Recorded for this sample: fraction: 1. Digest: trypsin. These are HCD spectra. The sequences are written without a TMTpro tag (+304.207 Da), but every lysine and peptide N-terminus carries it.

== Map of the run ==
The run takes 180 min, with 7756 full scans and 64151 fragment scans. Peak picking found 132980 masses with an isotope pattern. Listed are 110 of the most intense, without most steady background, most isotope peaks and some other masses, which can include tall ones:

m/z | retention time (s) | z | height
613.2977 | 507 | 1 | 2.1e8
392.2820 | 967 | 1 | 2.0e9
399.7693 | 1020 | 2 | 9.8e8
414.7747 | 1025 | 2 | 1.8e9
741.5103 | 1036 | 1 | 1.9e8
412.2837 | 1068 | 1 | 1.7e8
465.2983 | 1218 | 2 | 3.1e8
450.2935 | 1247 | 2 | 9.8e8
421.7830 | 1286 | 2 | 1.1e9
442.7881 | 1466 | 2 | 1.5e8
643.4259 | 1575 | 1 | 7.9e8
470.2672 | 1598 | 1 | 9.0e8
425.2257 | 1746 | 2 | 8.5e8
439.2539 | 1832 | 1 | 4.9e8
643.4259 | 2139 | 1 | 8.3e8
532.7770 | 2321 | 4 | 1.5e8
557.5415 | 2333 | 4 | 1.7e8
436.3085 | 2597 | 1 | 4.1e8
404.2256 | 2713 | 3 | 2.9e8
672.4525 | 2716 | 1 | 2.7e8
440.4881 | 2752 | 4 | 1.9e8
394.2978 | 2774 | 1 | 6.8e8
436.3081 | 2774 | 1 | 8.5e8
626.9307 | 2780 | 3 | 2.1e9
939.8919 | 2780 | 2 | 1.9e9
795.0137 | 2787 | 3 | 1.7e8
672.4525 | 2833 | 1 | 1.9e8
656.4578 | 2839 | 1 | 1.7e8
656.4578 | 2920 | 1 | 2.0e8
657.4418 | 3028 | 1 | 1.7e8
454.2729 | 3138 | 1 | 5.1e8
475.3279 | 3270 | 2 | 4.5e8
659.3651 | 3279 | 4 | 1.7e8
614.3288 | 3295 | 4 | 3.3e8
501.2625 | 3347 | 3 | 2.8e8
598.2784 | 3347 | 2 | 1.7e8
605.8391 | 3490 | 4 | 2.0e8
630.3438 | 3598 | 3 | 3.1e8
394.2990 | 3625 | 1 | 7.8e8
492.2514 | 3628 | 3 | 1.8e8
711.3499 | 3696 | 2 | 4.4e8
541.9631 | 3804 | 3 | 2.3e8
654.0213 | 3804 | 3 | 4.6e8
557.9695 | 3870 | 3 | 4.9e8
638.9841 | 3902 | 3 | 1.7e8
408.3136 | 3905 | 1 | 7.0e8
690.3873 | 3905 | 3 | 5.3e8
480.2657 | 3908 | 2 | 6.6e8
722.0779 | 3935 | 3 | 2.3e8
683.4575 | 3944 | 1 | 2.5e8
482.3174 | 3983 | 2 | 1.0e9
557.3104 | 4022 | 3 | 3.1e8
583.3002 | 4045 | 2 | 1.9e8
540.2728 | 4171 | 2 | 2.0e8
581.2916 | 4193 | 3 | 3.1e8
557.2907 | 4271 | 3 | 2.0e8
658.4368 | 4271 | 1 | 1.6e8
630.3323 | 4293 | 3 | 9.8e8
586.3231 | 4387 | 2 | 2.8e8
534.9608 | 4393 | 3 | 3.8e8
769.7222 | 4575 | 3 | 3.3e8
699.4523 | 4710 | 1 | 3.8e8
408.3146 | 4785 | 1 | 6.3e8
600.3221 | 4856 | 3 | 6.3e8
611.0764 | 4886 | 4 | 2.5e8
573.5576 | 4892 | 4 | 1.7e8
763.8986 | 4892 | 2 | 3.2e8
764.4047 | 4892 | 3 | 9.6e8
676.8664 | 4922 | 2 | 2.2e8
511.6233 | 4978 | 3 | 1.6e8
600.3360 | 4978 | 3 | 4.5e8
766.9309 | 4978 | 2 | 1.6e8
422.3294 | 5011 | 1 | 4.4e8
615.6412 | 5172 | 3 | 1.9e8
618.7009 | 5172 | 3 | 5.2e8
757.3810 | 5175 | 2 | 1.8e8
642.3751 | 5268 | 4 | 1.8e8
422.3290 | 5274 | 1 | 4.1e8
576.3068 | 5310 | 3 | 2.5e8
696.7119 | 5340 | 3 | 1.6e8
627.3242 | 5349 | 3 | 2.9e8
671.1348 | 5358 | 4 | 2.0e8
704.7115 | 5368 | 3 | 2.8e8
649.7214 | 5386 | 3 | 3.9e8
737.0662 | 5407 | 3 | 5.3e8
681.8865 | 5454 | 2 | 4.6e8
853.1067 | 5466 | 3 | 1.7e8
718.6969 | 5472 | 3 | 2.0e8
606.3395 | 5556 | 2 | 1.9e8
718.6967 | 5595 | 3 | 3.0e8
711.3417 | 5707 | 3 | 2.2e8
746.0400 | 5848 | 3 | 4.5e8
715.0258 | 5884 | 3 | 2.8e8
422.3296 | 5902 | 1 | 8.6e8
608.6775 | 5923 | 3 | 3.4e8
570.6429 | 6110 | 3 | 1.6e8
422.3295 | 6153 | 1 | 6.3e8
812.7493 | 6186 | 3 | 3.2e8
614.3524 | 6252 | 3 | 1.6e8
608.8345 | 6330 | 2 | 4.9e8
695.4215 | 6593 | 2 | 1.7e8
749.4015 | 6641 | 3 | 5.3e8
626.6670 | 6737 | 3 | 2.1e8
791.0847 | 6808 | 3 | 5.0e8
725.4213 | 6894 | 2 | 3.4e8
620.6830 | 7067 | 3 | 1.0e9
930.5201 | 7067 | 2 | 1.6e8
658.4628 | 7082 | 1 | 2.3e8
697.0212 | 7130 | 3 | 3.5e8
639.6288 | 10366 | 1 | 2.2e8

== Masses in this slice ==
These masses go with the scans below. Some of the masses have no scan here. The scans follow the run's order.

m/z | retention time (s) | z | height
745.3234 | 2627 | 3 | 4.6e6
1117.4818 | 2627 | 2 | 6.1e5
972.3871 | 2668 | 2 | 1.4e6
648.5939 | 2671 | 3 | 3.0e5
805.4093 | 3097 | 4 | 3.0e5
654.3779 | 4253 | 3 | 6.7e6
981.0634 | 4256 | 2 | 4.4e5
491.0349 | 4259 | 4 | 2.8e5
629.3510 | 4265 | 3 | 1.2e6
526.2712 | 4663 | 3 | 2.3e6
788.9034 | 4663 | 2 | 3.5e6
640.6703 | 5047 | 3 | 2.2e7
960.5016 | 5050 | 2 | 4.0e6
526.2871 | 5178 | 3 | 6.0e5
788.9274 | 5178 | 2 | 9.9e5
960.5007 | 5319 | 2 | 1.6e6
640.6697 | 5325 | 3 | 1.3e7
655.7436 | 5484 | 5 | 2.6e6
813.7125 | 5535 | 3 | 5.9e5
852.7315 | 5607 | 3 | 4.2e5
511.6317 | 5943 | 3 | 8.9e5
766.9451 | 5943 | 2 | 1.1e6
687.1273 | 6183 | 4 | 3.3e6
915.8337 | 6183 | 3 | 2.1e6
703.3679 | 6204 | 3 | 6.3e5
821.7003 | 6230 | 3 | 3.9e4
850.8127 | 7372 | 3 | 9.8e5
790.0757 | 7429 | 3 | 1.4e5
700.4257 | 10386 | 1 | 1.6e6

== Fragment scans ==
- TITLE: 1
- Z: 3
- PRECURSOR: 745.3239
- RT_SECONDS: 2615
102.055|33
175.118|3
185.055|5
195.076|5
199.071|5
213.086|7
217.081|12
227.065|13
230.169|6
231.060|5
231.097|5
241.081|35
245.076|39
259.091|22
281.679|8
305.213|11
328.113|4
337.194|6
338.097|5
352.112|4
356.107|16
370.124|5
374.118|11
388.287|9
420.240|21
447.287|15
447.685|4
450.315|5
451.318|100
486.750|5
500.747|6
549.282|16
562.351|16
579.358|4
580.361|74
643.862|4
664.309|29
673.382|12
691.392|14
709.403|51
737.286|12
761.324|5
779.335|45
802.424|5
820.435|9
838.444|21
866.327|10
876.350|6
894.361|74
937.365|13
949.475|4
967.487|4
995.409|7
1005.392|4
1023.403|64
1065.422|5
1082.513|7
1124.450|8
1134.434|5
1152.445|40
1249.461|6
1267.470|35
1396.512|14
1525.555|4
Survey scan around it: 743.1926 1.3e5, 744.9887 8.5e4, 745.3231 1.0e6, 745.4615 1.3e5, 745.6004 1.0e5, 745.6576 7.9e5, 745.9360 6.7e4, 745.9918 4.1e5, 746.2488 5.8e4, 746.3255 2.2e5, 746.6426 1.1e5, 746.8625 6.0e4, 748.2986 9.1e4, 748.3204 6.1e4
Candidate: DEDDDEEDEEEEK (99%)
Fragment matches: imm E (102.055) | ED-CO internal (217.081) | ED-H2O internal (227.065) | DD internal (231.060) | EE-CO internal (231.097) | EE-H2O internal (241.081) | ED internal (245.076) | EE internal (259.091) | y2-H2O^2+ (281.679) | intact tag (305.213) | DEE-H2O internal (356.107) | DEE internal (374.118) | b1 (420.240) | y1 (451.318) | b2 (549.282) | y2-H2O (562.351) | y2 (580.361) | b3 (664.309) | y3-H2O (691.392) | y3 (709.403) | b4-H2O (761.324) | b4 (779.335) | y4-H2O (820.435) | y4 (838.444) | b5-H2O (876.350) | b5 (894.361) | y5-H2O (949.475) | y5 (967.487) | a6 (995.409) | b6-H2O (1005.392) | b6 (1023.403) | y6 (1082.513) | a7 (1124.450) | b7-H2O (1134.434) | b7 (1152.445) | b8-H2O (1249.461) | b8 (1267.470) | b9 (1396.512) | b10 (1525.555)

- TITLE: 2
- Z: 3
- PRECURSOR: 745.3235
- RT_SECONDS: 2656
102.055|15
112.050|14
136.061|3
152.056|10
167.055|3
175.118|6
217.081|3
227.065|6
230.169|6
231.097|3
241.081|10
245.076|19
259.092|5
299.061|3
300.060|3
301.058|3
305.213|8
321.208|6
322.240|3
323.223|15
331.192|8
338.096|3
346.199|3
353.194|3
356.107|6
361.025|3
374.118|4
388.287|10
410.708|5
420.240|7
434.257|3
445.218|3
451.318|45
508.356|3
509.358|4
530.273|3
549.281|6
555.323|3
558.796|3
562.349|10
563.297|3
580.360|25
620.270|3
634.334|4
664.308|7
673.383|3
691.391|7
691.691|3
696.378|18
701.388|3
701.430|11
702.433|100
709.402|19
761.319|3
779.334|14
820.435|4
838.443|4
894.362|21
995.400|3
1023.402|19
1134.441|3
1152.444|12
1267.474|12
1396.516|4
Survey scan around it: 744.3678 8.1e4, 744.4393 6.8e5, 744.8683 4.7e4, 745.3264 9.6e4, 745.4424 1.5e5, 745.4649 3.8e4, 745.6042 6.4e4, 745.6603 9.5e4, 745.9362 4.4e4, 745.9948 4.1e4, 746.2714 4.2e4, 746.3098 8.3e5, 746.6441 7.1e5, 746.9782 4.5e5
The same precursor as scan 1. Recurring here: scan 1's b6, b7, b8, b9, y1, y2, y3 and y4.
Candidate: DEDDDEEDEEEEK (99%)
Fragment matches: imm E (102.055) | intact tag (305.213) | y3-H2O^2+ (346.199) | DEE-H2O internal (356.107) | DEE internal (374.118) | b1 (420.240) | y1 (451.318) | b2 (549.281) | y2-H2O (562.349) | y2 (580.360) | b3 (664.308) | y3-H2O (691.391) | y3 (709.402) | b4-H2O (761.319) | b4 (779.334) | y4-H2O (820.435) | y4 (838.443) | b5 (894.362) | b6 (1023.402) | b7-H2O (1134.441) | b7 (1152.444) | b8 (1267.474) | b9 (1396.516)

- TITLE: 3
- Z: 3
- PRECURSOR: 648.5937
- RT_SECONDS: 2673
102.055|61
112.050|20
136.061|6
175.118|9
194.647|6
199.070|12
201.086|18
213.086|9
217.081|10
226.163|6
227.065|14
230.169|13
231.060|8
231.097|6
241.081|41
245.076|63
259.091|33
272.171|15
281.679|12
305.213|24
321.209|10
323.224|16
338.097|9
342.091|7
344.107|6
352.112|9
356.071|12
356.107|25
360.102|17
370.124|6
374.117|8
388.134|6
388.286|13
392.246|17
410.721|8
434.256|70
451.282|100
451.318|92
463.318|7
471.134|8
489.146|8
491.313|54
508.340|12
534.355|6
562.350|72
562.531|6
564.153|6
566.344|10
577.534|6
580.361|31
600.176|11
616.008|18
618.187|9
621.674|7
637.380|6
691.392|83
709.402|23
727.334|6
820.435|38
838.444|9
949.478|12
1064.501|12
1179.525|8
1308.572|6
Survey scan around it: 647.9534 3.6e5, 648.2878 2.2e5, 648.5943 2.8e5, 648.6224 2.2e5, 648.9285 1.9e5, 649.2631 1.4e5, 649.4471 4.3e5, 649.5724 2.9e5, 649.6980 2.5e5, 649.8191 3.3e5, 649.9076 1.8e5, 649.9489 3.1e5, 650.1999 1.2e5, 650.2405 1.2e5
Candidate: SVAEEEDDEEEDED (99%)
Fragment matches: imm E (102.055) | y2-H2O (245.076) | intact tag (305.213) | EED-H2O internal (356.107) | y3-H2O (360.102) | EEE-H2O internal (370.124) | EED internal (374.117) | EEE internal (388.134) | b1 (392.246) | a2 (463.318) | y4-H2O (489.146) | b2 (491.313) | a3 (534.355) | b3 (562.350) | y5-H2O (618.187) | b4 (691.392) | b5 (820.435) | b6 (949.478) | b7 (1064.501) | b8 (1179.525) | b9 (1308.572)

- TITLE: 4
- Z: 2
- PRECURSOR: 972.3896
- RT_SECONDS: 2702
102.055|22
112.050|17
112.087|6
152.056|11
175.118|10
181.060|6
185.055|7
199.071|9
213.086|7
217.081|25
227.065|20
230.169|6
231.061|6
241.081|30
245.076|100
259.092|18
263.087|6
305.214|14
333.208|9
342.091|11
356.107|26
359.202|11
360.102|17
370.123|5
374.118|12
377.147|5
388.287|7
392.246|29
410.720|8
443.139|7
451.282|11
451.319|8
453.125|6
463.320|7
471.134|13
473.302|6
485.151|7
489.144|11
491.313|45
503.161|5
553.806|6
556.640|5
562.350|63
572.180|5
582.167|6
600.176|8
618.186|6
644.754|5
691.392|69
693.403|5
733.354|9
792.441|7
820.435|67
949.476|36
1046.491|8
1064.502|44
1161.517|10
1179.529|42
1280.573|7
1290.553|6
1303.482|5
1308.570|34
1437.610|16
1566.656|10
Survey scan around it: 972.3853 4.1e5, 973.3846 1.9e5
The same neutral mass as scan 3, at another charge and at about the same time. Shared peaks include scan 3's b2, b3, b4, b5, b6, b7, b8 and b9.
Candidate: SVAEEEDDEEEDED (99%)
Fragment matches: imm E (102.055) | DD internal (231.061) | EE-H2O internal (241.081) | y2-H2O (245.076) | EE internal (259.092) | y2 (263.087) | intact tag (305.214) | EED-H2O internal (356.107) | y3-H2O (360.102) | EED internal (374.118) | b1 (392.246) | a2 (463.320) | b2-H2O (473.302) | y4-H2O (489.144) | b2 (491.313) | EEED internal (503.161) | b3 (562.350) | y5-H2O (618.186) | b4 (691.392) | a5 (792.441) | b5 (820.435) | b6 (949.476) | b7-H2O (1046.491) | b7 (1064.502) | b8-H2O (1161.517) | b8 (1179.529) | a9 (1280.573) | b9-H2O (1290.553) | b9 (1308.570) | b10 (1437.610) | b11 (1566.656)

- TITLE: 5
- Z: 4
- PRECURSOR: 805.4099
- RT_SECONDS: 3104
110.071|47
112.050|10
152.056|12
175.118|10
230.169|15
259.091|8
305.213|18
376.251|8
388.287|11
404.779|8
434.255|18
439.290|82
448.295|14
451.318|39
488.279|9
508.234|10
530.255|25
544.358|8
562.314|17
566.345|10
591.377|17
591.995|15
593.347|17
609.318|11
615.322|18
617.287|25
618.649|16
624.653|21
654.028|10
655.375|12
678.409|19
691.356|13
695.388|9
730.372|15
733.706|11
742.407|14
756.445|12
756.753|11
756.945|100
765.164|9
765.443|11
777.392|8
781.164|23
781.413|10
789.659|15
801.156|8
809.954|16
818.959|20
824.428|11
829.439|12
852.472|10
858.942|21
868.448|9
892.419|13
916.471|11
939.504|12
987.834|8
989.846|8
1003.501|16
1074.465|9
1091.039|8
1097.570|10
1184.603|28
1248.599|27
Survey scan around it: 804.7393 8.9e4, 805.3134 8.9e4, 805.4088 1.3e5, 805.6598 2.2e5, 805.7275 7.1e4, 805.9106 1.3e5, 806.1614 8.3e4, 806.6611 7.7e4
Candidate: AKS(ph)PISSGSSGSHVSGTSSSSGM(ox)K (98%)
Fragment matches: imm H (110.071) | intact tag (305.213) | b1 (376.251) | b2^2+ (404.779) | b3-H3PO4^2+ (439.290) | y1 (451.318) | b3^2+ (488.279) | b5-H3PO4^2+ (544.358) | y3-CH4SO (591.377) | b5^2+ (593.347) | b13^3+ (624.653) | y3 (655.375) | y4-CH4SO (678.409) | y4 (742.407) | y5-CH4SO (765.443) | precursor-NH3^4+ (801.156) | b12-H3PO4^2+ (818.959) | b11^2+ (824.428) | y5 (829.439) | y6-CH4SO (852.472) | b12-H2O^2+ (858.942) | y6 (916.471) | y7-CH4SO (939.504) | y7 (1003.501) | y9-CH4SO (1097.570) | y10-CH4SO (1184.603) | y10 (1248.599)

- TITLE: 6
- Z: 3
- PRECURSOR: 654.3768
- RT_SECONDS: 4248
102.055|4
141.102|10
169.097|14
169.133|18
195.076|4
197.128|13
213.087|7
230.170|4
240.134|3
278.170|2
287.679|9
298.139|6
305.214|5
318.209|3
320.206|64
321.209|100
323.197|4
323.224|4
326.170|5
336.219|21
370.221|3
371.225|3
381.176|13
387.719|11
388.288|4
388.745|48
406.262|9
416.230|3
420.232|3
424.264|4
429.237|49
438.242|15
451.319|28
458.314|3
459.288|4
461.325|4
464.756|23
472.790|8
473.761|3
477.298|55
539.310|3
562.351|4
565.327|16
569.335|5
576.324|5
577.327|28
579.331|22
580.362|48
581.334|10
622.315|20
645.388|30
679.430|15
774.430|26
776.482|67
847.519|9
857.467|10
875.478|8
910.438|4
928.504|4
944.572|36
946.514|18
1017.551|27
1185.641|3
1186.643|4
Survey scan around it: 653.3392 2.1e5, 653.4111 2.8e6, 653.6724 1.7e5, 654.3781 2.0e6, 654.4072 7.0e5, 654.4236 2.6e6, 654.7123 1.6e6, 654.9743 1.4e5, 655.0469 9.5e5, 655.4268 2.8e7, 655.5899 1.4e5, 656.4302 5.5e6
Candidate: TAPAETAAPAPVEK (99%)
Fragment matches: imm E (102.055) | AP-CO internal (141.102) | AP internal (169.097) | PV-CO internal (169.133) | PV internal (197.128) | APA internal (240.134) | PAE internal (298.139) | intact tag (305.214) | PVE internal (326.170) | y4^2+ (388.745) | b1 (406.262) | y5^2+ (424.264) | y1 (451.319) | b2-H2O (459.288) | y6^2+ (472.790) | b2 (477.298) | y2-H2O (562.351) | y2 (580.362) | b4 (645.388) | y3 (679.430) | b5 (774.430) | y4 (776.482) | y5 (847.519) | b6-H2O (857.467) | b6 (875.478) | b7-H2O (928.504) | y6 (944.572) | b7 (946.514) | b8 (1017.551) | b10 (1185.641) | b10 13C (1186.643)

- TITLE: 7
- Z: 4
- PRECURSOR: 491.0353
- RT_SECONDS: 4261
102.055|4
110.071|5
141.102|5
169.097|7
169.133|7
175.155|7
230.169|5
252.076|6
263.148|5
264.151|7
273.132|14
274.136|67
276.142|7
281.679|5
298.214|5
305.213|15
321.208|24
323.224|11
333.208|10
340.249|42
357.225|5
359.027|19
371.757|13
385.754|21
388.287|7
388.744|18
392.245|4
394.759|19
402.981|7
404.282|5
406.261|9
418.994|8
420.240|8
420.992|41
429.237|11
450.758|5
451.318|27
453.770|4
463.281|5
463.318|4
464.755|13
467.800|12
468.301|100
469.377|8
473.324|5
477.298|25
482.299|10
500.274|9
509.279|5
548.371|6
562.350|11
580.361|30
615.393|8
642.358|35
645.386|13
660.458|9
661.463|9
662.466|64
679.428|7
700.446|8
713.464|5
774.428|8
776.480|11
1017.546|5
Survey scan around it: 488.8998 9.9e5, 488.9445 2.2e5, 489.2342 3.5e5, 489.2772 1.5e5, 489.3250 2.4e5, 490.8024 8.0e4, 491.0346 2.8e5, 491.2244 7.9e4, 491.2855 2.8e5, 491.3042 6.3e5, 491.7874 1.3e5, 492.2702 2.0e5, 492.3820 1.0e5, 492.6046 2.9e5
Same neutral mass as scan 6, at another charge and at about the same time. Shared peaks include that scan's b4, b5, b8, y1, y2, y3, y4 and y4^2+.
Candidate: TAPAETAAPAPVEK (99%)
Fragment matches: imm E (102.055) | y2-H2O^2+ (281.679) | intact tag (305.213) | y4^2+ (388.744) | b1 (406.261) | y1 (451.318) | b2 (477.298) | y2-H2O (562.350) | y2 (580.361) | b4 (645.386) | y3 (679.428) | b5 (774.428) | y4 (776.480) | b8 (1017.546)

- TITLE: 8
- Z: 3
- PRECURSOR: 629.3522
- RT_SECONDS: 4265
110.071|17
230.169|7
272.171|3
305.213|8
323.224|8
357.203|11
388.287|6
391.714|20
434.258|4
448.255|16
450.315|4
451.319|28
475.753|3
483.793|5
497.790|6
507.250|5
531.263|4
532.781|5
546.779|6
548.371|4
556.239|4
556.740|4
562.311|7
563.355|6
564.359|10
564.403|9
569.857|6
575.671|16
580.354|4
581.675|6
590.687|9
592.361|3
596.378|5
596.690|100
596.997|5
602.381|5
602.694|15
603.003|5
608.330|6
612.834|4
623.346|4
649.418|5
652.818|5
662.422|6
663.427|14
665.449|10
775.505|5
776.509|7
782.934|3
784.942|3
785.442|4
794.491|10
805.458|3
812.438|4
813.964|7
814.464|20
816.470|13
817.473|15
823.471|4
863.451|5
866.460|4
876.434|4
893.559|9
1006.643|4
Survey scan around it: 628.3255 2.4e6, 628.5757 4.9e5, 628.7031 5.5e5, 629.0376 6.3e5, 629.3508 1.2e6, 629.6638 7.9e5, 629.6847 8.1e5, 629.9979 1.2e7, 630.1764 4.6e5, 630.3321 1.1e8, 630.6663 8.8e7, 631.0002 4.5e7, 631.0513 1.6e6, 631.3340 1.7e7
Candidate: HRDS(ph)IVETLK (99%)
Fragment matches: imm H (110.071) | intact tag (305.213) | b3^2+ (357.203) | b4-H3PO4^2+ (391.714) | b5-H3PO4^2+ (448.255) | y1 (451.319) | b6-H3PO4^2+ (497.790) | b6^2+ (546.779) | b7-H3PO4^2+ (562.311) | y2 (564.403) | precursor-H3PO4^3+ (596.690) | b8-H3PO4^2+ (612.834) | precursor-H2O^3+ (623.346) | b8-H2O^2+ (652.818) | y3 (665.449) | y4 (794.491) | y5 (893.559) | y6 (1006.643)

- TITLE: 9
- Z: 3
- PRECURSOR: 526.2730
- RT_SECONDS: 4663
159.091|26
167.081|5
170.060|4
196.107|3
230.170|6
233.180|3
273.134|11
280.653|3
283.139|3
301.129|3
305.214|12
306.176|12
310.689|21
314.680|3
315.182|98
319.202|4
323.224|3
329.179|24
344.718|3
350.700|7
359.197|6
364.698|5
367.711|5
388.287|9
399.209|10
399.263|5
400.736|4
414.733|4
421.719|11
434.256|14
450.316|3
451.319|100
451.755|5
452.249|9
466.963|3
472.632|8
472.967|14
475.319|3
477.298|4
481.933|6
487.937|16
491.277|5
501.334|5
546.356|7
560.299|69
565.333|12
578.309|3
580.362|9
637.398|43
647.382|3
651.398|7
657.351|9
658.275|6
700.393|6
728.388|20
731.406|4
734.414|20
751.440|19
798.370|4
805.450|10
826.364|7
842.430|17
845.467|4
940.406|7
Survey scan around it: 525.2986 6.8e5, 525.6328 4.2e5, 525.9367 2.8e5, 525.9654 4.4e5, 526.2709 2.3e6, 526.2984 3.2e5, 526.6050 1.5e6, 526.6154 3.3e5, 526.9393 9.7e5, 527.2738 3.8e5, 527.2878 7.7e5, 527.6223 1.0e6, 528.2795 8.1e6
Candidate: EGS(ph)PANWK (99%)
Fragment matches: imm W (159.091) | NW-CO internal (273.134) | PAN internal (283.139) | NW internal (301.129) | intact tag (305.214) | y2-NH3^2+ (310.689) | y2^2+ (319.202) | y3-NH3^2+ (367.711) | b1 (434.256) | y1 (451.319) | y5-NH3^2+ (451.755) | b2 (491.277) | b3-H3PO4 (560.299) | y2 (637.398) | b4-H3PO4 (657.351) | b3 (658.275) | b5-H3PO4 (728.388) | y3-NH3 (734.414) | y3 (751.440) | a5 (798.370) | y4-NH3 (805.450) | b5 (826.364) | b6-H3PO4 (842.430) | b6 (940.406)

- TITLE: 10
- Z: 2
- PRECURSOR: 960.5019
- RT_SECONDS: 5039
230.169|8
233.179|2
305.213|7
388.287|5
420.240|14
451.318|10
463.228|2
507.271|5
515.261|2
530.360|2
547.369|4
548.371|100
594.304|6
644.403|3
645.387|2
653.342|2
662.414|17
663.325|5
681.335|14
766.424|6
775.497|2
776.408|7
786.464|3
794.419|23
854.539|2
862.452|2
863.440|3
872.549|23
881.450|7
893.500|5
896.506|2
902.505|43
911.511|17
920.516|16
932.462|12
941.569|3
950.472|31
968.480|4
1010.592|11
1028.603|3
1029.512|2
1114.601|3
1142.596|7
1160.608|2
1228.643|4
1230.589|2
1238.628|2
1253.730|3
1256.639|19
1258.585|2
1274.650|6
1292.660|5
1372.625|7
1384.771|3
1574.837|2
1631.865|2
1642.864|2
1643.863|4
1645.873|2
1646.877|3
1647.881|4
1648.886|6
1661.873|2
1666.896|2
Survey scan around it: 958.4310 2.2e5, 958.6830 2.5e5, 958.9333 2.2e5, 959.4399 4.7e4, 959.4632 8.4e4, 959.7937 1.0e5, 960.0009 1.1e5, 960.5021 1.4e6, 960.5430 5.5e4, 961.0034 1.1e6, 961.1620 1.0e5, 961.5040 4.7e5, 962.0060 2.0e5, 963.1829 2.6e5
Candidate: DSSSLSS(ph)PLNPK (99%)
Fragment matches: intact tag (305.213) | b1 (420.240) | y1 (451.318) | b2 (507.271) | y2-H2O (530.360) | y2 (548.371) | b3 (594.304) | y3-H2O (644.403) | y3-NH3 (645.387) | a4 (653.342) | y3 (662.414) | b4-H2O (663.325) | b4 (681.335) | a5 (766.424) | y4 (775.497) | b5-H2O (776.408) | b5 (794.419) | b6-H2O (863.440) | y5 (872.549) | b6 (881.450) | precursor-H3PO4^2+ (911.511) | y6-H3PO4 (941.569) | b7-H3PO4 (950.472) | y7-H3PO4 (1028.603) | b9-H3PO4 (1160.608) | a9 (1230.589) | b9 (1258.585) | b10-H3PO4 (1274.650) | b10 (1372.625)

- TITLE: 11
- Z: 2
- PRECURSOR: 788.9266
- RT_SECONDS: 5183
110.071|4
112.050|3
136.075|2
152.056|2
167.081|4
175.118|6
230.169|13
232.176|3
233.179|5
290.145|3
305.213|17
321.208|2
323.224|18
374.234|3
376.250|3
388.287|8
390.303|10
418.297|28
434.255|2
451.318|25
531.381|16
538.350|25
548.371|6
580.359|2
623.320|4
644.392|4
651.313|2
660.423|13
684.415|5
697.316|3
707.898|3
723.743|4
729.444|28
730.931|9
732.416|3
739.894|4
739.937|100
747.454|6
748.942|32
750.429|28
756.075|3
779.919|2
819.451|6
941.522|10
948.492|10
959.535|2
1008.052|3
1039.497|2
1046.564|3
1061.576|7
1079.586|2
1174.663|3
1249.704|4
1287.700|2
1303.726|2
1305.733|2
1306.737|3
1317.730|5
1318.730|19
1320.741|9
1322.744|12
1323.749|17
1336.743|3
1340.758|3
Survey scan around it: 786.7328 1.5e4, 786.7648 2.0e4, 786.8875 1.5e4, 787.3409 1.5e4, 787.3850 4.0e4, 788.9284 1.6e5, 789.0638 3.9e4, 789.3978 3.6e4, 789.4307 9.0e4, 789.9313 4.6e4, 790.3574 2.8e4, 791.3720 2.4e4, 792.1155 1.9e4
Candidate: LIES(ph)PDSK (99%)
Fragment matches: intact tag (305.213) | a1 (390.303) | b1 (418.297) | y1 (451.318) | b2 (531.381) | y2 (538.350) | b3 (660.423) | b4-H3PO4 (729.444) | y4-H2O (732.416) | precursor-H3PO4^2+ (739.937) | y4 (750.429) | precursor-H2O^2+ (779.919) | y5-H3PO4 (819.451) | b6-H3PO4 (941.522) | y6-H3PO4 (948.492) | b6 (1039.497) | y7-H3PO4 (1061.576)

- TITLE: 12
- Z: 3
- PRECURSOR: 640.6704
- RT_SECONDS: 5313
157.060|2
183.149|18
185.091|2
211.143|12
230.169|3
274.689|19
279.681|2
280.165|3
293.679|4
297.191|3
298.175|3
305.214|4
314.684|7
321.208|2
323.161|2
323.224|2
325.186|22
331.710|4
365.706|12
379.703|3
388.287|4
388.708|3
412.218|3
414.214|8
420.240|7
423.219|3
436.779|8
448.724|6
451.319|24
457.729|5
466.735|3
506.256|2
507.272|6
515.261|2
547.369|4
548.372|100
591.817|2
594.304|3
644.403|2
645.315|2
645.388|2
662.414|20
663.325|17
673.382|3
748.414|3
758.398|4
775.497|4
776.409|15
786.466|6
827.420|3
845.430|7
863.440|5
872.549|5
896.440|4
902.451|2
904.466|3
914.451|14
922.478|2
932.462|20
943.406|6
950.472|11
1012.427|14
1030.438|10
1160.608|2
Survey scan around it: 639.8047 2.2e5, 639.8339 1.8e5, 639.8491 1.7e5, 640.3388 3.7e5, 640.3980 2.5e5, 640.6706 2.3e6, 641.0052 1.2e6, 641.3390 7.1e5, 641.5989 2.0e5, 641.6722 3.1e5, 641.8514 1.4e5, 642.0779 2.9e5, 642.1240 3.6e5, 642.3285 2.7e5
The same neutral mass as scan 10, at another charge, but 5 min later. A modification may sit on another residue here, which would move the fragments between the two sites. The peaks in common include that scan's b1, b2, b3, y1, y2, y3, y4 and y5.
Candidate: DSSS(ph)LSSPLNPK (95%)
Fragment matches: PL-CO internal (183.149) | SP internal (185.091) | PL internal (211.143) | y2^2+ (274.689) | SPL-H2O internal (280.165) | SPL internal (298.175) | intact tag (305.214) | PLN internal (325.186) | y3^2+ (331.710) | SPLN internal (412.218) | b1 (420.240) | y5^2+ (436.779) | y1 (451.319) | b2 (507.272) | y2 (548.372) | b3 (594.304) | y3-H2O (644.403) | y3-NH3 (645.388) | y3 (662.414) | b4-H3PO4 (663.325) | y4 (775.497) | b5-H3PO4 (776.409) | b6-H3PO4 (863.440) | y5 (872.549) | b6-H2O (943.406) | b7-H3PO4 (950.472) | b7-H2O (1030.438) | b9-H3PO4 (1160.608)

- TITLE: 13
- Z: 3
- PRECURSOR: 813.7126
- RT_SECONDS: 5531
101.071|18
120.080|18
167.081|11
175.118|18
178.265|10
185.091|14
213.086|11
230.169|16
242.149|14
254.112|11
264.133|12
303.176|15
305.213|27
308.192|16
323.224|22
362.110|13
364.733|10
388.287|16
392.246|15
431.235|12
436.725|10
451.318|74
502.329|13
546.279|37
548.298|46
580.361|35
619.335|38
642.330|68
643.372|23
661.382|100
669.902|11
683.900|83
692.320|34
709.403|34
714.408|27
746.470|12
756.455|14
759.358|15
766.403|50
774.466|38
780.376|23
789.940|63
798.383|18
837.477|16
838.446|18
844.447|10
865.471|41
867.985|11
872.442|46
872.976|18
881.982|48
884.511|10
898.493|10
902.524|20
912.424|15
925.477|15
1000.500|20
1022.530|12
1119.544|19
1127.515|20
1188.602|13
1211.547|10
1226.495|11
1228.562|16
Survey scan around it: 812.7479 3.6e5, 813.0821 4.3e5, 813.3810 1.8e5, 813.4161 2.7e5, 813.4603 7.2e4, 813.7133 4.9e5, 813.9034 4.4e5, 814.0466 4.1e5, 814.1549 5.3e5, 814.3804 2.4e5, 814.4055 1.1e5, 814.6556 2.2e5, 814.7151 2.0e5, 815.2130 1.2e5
Candidate: SSS(ph)LIQLTSQNSS(ph)PNQQR (45%); else SS(ph)SLIQLTSQNSS(ph)PNQQR (35%); else SSS(ph)LIQLTSQNS(ph)SPNQQR (10%); else SS(ph)SLIQLTSQNS(ph)SPNQQR (10%)
Same sequence; the site is what is uncertain.
Fragment matches (best match): imm Q (101.071) | y1 (175.118) | y2 (303.176) | intact tag (305.213) | b1 (392.246) | y3 (431.235) | b3-H3PO4 (548.298) | y5 (642.330) | b4-H3PO4 (661.382) | b4 (759.358) | b5-H3PO4 (774.466) | y7-H3PO4 (798.383) | a5 (844.447) | b5 (872.442) | b6-H3PO4 (902.524) | y8-H3PO4 (912.424) | b6 (1000.500) | y10-H3PO4 (1127.515) | y11-H3PO4 (1228.562)

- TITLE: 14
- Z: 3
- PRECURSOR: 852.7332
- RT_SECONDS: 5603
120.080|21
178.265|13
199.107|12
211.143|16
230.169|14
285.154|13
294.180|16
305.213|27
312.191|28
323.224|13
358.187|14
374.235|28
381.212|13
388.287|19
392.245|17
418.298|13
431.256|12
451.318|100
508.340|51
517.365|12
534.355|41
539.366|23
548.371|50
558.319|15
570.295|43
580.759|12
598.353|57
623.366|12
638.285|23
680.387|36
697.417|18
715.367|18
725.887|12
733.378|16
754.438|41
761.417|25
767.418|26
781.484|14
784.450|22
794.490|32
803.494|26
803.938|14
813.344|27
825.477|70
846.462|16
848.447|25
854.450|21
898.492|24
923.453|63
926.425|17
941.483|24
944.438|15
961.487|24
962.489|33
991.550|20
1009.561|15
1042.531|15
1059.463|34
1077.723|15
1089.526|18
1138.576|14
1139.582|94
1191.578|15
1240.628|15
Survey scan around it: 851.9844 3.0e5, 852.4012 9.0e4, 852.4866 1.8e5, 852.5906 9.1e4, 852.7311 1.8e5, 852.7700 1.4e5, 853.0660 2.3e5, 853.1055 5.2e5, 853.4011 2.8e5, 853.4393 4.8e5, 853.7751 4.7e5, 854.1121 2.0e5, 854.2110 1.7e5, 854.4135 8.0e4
Candidate: GS(ph)NSTLDTEGTFNSYM(ox)K (65%); else GSNS(ph)TLDTEGTFNSYM(ox)K (35%)
Same sequence; the site is what is uncertain.
Fragment matches (best match): imm F (120.080) | intact tag (305.213) | y3^2+ (381.212) | b2-H3PO4 (431.256) | y1 (451.318) | y2-CH4SO (534.355) | y2 (598.353) | y3-CH4SO (697.417) | b5-H3PO4 (733.378) | y3 (761.417) | y4-CH4SO (784.450) | b5-H2O (813.344) | b6-H3PO4 (846.462) | y4 (848.447) | y5-CH4SO (898.492) | b6-H2O (926.425) | b6 (944.438) | b7-H3PO4 (961.487) | y5 (962.489) | b7 (1059.463) | b9-H3PO4 (1191.578)

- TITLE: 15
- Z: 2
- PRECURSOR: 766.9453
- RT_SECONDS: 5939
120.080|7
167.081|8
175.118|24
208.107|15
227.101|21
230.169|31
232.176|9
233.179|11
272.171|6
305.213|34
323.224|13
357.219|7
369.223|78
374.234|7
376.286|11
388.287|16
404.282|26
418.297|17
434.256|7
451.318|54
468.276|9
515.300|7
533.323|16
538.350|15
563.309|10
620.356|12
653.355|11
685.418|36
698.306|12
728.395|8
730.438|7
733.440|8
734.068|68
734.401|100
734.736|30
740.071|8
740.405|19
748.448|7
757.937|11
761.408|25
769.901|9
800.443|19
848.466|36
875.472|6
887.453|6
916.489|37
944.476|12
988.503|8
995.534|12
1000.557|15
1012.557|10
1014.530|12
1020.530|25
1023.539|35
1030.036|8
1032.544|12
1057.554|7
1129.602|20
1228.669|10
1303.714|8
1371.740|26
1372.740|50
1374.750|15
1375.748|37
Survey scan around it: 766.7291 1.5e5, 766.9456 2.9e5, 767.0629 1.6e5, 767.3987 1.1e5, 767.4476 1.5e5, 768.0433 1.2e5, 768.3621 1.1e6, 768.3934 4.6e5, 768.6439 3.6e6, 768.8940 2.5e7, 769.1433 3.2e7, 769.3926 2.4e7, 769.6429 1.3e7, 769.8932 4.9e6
Candidate: VESIDFSK (99%)
Fragment matches: imm F (120.080) | intact tag (305.213) | a1 (376.286) | b1 (404.282) | y1 (451.318) | b2 (533.323) | y2 (538.350) | b3 (620.356) | y3 (685.418) | b4 (733.440) | precursor-H2O^2+ (757.937) | y4 (800.443) | b5 (848.466) | b6 (995.534) | y6 (1000.557) | y7 (1129.602)

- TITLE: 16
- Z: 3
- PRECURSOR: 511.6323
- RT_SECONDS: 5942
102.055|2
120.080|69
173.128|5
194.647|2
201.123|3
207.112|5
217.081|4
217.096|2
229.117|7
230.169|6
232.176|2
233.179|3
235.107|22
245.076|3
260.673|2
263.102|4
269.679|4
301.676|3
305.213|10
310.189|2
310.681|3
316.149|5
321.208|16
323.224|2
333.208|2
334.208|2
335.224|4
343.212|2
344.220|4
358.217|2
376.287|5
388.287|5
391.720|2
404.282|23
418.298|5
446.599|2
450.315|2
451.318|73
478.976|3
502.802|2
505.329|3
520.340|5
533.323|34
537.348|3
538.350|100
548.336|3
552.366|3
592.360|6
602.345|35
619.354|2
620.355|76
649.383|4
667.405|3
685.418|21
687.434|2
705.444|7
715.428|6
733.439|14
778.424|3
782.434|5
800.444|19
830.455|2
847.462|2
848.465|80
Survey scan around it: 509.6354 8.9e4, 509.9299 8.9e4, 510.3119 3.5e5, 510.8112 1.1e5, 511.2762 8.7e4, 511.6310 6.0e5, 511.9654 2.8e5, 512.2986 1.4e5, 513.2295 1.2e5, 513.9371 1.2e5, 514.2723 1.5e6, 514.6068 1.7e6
Same neutral mass as scan 15, in a different charge state and at about the same time. Shared peaks include that scan's b2, b3, b4, b5, y1, y2, y3 and y4.
Candidate: VESIDFSK (99%)
Fragment matches: imm E (102.055) | imm F (120.080) | SI-CO internal (173.128) | SI internal (201.123) | FS-CO internal (207.112) | ES internal (217.081) | FS-H2O internal (217.096) | ID internal (229.117) | FS internal (235.107) | y2-H2O^2+ (260.673) | DF internal (263.102) | y2^2+ (269.679) | intact tag (305.213) | SID internal (316.149) | y3-H2O^2+ (334.208) | y3^2+ (343.212) | a1 (376.287) | y4-H2O^2+ (391.720) | b1 (404.282) | y1 (451.318) | a2 (505.329) | y2-H2O (520.340) | b2 (533.323) | y2 (538.350) | a3 (592.360) | b3-H2O (602.345) | b3 (620.355) | y3-H2O (667.405) | y3 (685.418) | a4 (705.444) | b4-H2O (715.428) | b4 (733.439) | y4-H2O (782.434) | y4 (800.444) | b5-H2O (830.455) | b5 (848.465)

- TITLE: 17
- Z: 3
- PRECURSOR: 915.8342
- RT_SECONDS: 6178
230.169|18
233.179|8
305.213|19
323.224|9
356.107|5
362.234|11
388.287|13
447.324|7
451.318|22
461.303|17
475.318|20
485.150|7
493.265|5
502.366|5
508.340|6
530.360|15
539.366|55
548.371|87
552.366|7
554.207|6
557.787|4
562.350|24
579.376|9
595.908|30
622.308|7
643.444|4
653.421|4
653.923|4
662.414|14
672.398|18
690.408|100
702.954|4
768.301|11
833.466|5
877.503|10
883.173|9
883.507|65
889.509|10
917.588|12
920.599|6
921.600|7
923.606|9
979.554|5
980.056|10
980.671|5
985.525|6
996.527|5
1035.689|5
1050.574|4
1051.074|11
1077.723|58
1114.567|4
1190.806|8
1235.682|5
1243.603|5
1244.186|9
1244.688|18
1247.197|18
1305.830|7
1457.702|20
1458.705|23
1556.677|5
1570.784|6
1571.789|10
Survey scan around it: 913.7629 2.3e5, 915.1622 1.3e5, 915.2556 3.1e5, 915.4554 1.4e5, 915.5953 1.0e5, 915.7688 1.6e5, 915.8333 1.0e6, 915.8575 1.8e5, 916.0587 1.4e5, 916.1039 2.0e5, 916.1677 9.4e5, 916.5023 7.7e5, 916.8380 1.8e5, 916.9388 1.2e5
Candidate: GLSQPS(ph)EEEVDIPKPK (99%)
Fragment matches: intact tag (305.213) | b1 (362.234) | a2 (447.324) | y1 (451.318) | b2 (475.318) | y2-H2O (530.360) | y4^2+ (539.366) | y2 (548.371) | b3 (562.350) | y5^2+ (595.908) | IPK internal (643.444) | y6^2+ (653.421) | y6^2+ 13C (653.923) | a4 (662.414) | b4-H2O (672.398) | b4 (690.408) | y7^2+ (702.954) | precursor-H3PO4^3+ (883.173) | y12-H3PO4^2+ (979.554) | y12-H3PO4^2+ 13C (980.056) | y3 (980.671) | b7-H3PO4 (985.525) | b14-H3PO4^2+ (1050.574) | y4 (1077.723) | b8-H3PO4 (1114.567) | y5 (1190.806) | b9-H3PO4 (1243.603) | y6 (1305.830) | b11-H3PO4 (1457.702) | b11-H3PO4 13C (1458.705) | b12-H3PO4 (1570.784) | b12-H3PO4 13C (1571.789)

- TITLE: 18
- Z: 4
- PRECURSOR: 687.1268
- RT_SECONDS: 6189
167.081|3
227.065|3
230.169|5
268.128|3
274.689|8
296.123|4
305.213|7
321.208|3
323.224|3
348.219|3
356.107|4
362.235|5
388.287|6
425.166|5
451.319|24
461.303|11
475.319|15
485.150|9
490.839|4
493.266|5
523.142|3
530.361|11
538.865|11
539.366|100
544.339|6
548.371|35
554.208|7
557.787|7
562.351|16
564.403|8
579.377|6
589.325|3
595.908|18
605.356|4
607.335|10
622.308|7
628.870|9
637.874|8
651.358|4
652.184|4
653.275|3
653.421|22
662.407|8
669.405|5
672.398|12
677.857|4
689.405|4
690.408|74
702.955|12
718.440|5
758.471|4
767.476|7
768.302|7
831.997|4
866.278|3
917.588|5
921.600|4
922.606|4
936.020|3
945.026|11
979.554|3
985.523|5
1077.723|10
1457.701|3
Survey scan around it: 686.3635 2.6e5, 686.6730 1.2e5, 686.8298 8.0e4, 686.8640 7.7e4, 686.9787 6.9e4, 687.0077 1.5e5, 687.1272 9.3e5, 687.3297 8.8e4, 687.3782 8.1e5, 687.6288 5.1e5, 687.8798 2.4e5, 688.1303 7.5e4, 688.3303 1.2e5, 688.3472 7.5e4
Same neutral mass as scan 17, in a different charge state and at about the same time. Shared peaks include scan 17's b4, y1, y2, y4, y4^2+, y5^2+, y6^2+ and y7^2+.
Candidate: GLSQPS(ph)EEEVDIPKPK (99%)
Fragment matches: y2^2+ (274.689) | intact tag (305.213) | b1 (362.235) | y1 (451.319) | b2 (475.319) | y3^2+ (490.839) | PS(ph)EE internal (523.142) | y2-H2O (530.361) | y4^2+ (539.366) | b3-H2O (544.339) | y2 (548.371) | b3 (562.351) | y5^2+ (595.908) | PS(ph)EEE internal (652.184) | y6^2+ (653.421) | b4-H2O (672.398) | b4 (690.408) | y7^2+ (702.955) | y8-H2O^2+ (758.471) | y8^2+ (767.476) | y9^2+ (831.997) | y12-H3PO4^2+ (979.554) | b7-H3PO4 (985.523) | y4 (1077.723) | b11-H3PO4 (1457.701)

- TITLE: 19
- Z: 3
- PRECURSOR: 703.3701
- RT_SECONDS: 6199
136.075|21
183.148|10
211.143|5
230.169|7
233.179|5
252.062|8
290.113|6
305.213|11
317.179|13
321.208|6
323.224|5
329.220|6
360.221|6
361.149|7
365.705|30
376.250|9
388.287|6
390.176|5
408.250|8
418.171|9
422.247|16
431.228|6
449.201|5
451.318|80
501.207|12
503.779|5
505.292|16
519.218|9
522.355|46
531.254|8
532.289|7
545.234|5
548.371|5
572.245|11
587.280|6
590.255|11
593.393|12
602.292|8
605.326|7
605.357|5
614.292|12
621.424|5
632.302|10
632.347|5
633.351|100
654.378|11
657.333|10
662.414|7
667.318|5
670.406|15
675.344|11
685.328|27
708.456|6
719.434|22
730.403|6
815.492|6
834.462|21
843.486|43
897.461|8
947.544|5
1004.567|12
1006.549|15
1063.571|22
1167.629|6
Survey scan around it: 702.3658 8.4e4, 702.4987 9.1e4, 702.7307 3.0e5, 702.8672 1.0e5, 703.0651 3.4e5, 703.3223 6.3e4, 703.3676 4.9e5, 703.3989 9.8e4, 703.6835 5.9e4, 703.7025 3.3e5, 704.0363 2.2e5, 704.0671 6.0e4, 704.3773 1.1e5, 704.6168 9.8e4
Candidate: AEQPLYGLDGS(ph)AAK (99%)
Fragment matches: imm Y (136.075) | PL-CO internal (183.148) | PL internal (211.143) | intact tag (305.213) | y5-H3PO4^2+ (360.221) | b1 (376.250) | PLYG internal (431.228) | YGLD internal (449.201) | y1 (451.318) | b2 (505.292) | y2 (522.355) | y3 (593.393) | a3 (605.357) | b3 (633.351) | y4-H3PO4 (662.414) | y5-H3PO4 (719.434) | b4 (730.403) | a5 (815.492) | y6-H3PO4 (834.462) | b5 (843.486) | y7-H3PO4 (947.544) | y8-H3PO4 (1004.567) | b6 (1006.549) | b7 (1063.571) | y9-H3PO4 (1167.629)

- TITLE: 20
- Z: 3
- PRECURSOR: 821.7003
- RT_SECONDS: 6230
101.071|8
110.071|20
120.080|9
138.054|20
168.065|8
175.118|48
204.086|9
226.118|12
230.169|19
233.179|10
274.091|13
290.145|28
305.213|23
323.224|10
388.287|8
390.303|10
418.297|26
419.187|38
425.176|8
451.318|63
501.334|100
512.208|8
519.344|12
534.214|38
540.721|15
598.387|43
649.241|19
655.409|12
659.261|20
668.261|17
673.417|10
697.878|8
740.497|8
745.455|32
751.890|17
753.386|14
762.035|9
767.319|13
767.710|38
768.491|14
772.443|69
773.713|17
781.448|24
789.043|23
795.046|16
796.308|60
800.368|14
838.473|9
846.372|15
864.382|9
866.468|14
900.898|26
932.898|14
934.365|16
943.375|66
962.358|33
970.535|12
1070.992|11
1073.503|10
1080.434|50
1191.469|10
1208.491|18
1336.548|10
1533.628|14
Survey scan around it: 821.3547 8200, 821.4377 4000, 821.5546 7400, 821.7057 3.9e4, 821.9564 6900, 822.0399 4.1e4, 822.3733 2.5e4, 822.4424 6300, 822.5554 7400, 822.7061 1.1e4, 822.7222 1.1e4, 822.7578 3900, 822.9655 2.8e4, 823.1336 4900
Candidate: LT(ph)PGIGGM(ox)QQHFFDDEDR (99%)
Fragment matches: imm Q (101.071) | imm H (110.071) | imm F (120.080) | y1 (175.118) | y2 (290.145) | intact tag (305.213) | a1 (390.303) | b1 (418.297) | y3 (419.187) | b2-H3PO4 (501.334) | y4 (534.214) | y8^2+ (540.721) | b3-H3PO4 (598.387) | y5 (649.241) | b4-H3PO4 (655.409) | b4 (753.386) | b5-H3PO4 (768.491) | precursor-H3PO4^3+ (789.043) | y6 (796.308) | precursor-CH4SO^3+ (800.368) | a5 (838.473) | b5 (866.468) | y16-CH4SO^2+ (900.898) | y16^2+ (932.898) | y7 (943.375) | y8 (1080.434) | y9-NH3 (1191.469) | y9 (1208.491) | y10 (1336.548) | y13-CH4SO (1533.628)

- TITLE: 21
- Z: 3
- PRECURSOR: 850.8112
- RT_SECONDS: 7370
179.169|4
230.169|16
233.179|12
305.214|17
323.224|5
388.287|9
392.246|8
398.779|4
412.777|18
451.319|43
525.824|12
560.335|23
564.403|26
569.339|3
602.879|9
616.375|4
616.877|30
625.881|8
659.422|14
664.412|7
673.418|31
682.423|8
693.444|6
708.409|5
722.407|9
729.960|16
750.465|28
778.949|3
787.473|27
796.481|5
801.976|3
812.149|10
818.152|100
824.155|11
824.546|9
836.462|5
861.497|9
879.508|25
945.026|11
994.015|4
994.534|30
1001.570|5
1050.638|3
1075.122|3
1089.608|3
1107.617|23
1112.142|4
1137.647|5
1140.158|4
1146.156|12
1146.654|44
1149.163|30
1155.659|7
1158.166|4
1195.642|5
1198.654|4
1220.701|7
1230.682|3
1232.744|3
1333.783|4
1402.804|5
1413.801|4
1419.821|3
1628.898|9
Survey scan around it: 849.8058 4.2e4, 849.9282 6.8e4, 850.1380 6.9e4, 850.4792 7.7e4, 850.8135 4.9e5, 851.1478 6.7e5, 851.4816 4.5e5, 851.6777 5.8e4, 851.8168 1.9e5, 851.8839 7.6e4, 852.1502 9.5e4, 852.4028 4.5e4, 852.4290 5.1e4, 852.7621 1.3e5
Candidate: SKPES(ph)LILDEGELK (99%)
Fragment matches: intact tag (305.214) | b1 (392.246) | b2^2+ (412.777) | y1 (451.319) | b4^2+ (525.824) | b5-H3PO4^2+ (560.335) | y2 (564.403) | b6-H3PO4^2+ (616.877) | b7-H3PO4^2+ (673.418) | y3 (693.444) | b7^2+ (722.407) | b8-H3PO4^2+ (729.960) | y4 (750.465) | b8^2+ (778.949) | b9-H3PO4^2+ (787.473) | precursor-H3PO4^3+ (818.152) | b2 (824.546) | b9^2+ (836.462) | y5-H2O (861.497) | y5 (879.508) | b12-H3PO4^2+ (945.026) | b12^2+ (994.015) | y6 (994.534) | b13-H3PO4^2+ (1001.570) | b4 (1050.638) | y7-H2O (1089.608) | y7 (1107.617) | y8 (1220.701) | b6-H3PO4 (1232.744) | y9 (1333.783) | y10-H3PO4 (1402.804) | y12-H3PO4 (1628.898)

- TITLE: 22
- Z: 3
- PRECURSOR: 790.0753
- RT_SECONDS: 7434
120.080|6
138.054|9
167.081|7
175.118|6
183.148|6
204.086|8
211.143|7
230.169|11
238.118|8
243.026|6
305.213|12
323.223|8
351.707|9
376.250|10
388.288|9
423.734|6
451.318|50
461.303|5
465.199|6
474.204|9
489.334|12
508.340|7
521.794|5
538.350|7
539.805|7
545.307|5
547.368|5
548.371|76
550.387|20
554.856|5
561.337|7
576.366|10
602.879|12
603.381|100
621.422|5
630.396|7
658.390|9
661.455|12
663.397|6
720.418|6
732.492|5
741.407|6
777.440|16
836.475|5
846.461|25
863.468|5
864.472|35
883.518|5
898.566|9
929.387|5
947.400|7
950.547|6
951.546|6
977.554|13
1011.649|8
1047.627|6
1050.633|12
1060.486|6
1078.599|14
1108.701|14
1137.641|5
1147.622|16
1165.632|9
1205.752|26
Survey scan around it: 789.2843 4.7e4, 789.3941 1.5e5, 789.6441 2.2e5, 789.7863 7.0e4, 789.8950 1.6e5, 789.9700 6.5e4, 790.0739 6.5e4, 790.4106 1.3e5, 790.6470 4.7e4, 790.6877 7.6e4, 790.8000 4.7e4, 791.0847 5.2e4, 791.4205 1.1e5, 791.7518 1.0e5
Candidate: SSS(ph)ETALSSLAGDDIVK (35%); else SS(ph)SETALSSLAGDDIVK (30%); else S(ph)SSETALSSLAGDDIVK (5%); else SSSET(ph)ALSSLAGDDIVK (5%); else other (25%)
Same sequence; the site is what is uncertain.
Fragment matches (best match): intact tag (305.213) | y1 (451.318) | y2 (550.387) | b6-H2O (929.387) | b6 (947.400) | y6 (950.547) | y6 13C (951.546) | b7 (1060.486)

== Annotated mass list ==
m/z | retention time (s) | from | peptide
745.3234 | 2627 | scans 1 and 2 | DEDDDEEDEEEEK
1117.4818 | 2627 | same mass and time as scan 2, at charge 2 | DEDDDEEDEEEEK
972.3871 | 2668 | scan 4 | SVAEEEDDEEEDED
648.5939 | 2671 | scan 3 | SVAEEEDDEEEDED
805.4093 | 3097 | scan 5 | AKS(ph)PISSGSSGSHVSGTSSSSGM(ox)K
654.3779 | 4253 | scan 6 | TAPAETAAPAPVEK
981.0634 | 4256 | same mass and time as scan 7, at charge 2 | TAPAETAAPAPVEK
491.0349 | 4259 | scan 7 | TAPAETAAPAPVEK
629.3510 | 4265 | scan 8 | HRDS(ph)IVETLK
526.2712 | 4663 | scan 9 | EGS(ph)PANWK
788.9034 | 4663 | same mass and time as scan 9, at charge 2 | EGS(ph)PANWK
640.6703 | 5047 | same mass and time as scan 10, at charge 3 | DSSSLSS(ph)PLNPK
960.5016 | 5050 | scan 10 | DSSSLSS(ph)PLNPK
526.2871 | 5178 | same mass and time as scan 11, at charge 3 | LIES(ph)PDSK
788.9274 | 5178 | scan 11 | LIES(ph)PDSK
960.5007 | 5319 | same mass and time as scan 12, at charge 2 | DSSS(ph)LSSPLNPK
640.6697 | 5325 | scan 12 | DSSS(ph)LSSPLNPK
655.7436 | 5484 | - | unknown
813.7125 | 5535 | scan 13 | SSS(ph)LIQLTSQNSS(ph)PNQQR (site uncertain)
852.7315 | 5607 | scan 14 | GS(ph)NSTLDTEGTFNSYM(ox)K (site uncertain)
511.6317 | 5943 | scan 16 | VESIDFSK
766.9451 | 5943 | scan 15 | VESIDFSK
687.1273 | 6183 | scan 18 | GLSQPS(ph)EEEVDIPKPK
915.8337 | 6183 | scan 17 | GLSQPS(ph)EEEVDIPKPK
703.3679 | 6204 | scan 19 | AEQPLYGLDGS(ph)AAK
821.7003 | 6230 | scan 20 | LT(ph)PGIGGM(ox)QQHFFDDEDR
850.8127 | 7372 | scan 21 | SKPES(ph)LILDEGELK
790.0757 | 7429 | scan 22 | SSS(ph)ETALSSLAGDDIVK (only a guess)
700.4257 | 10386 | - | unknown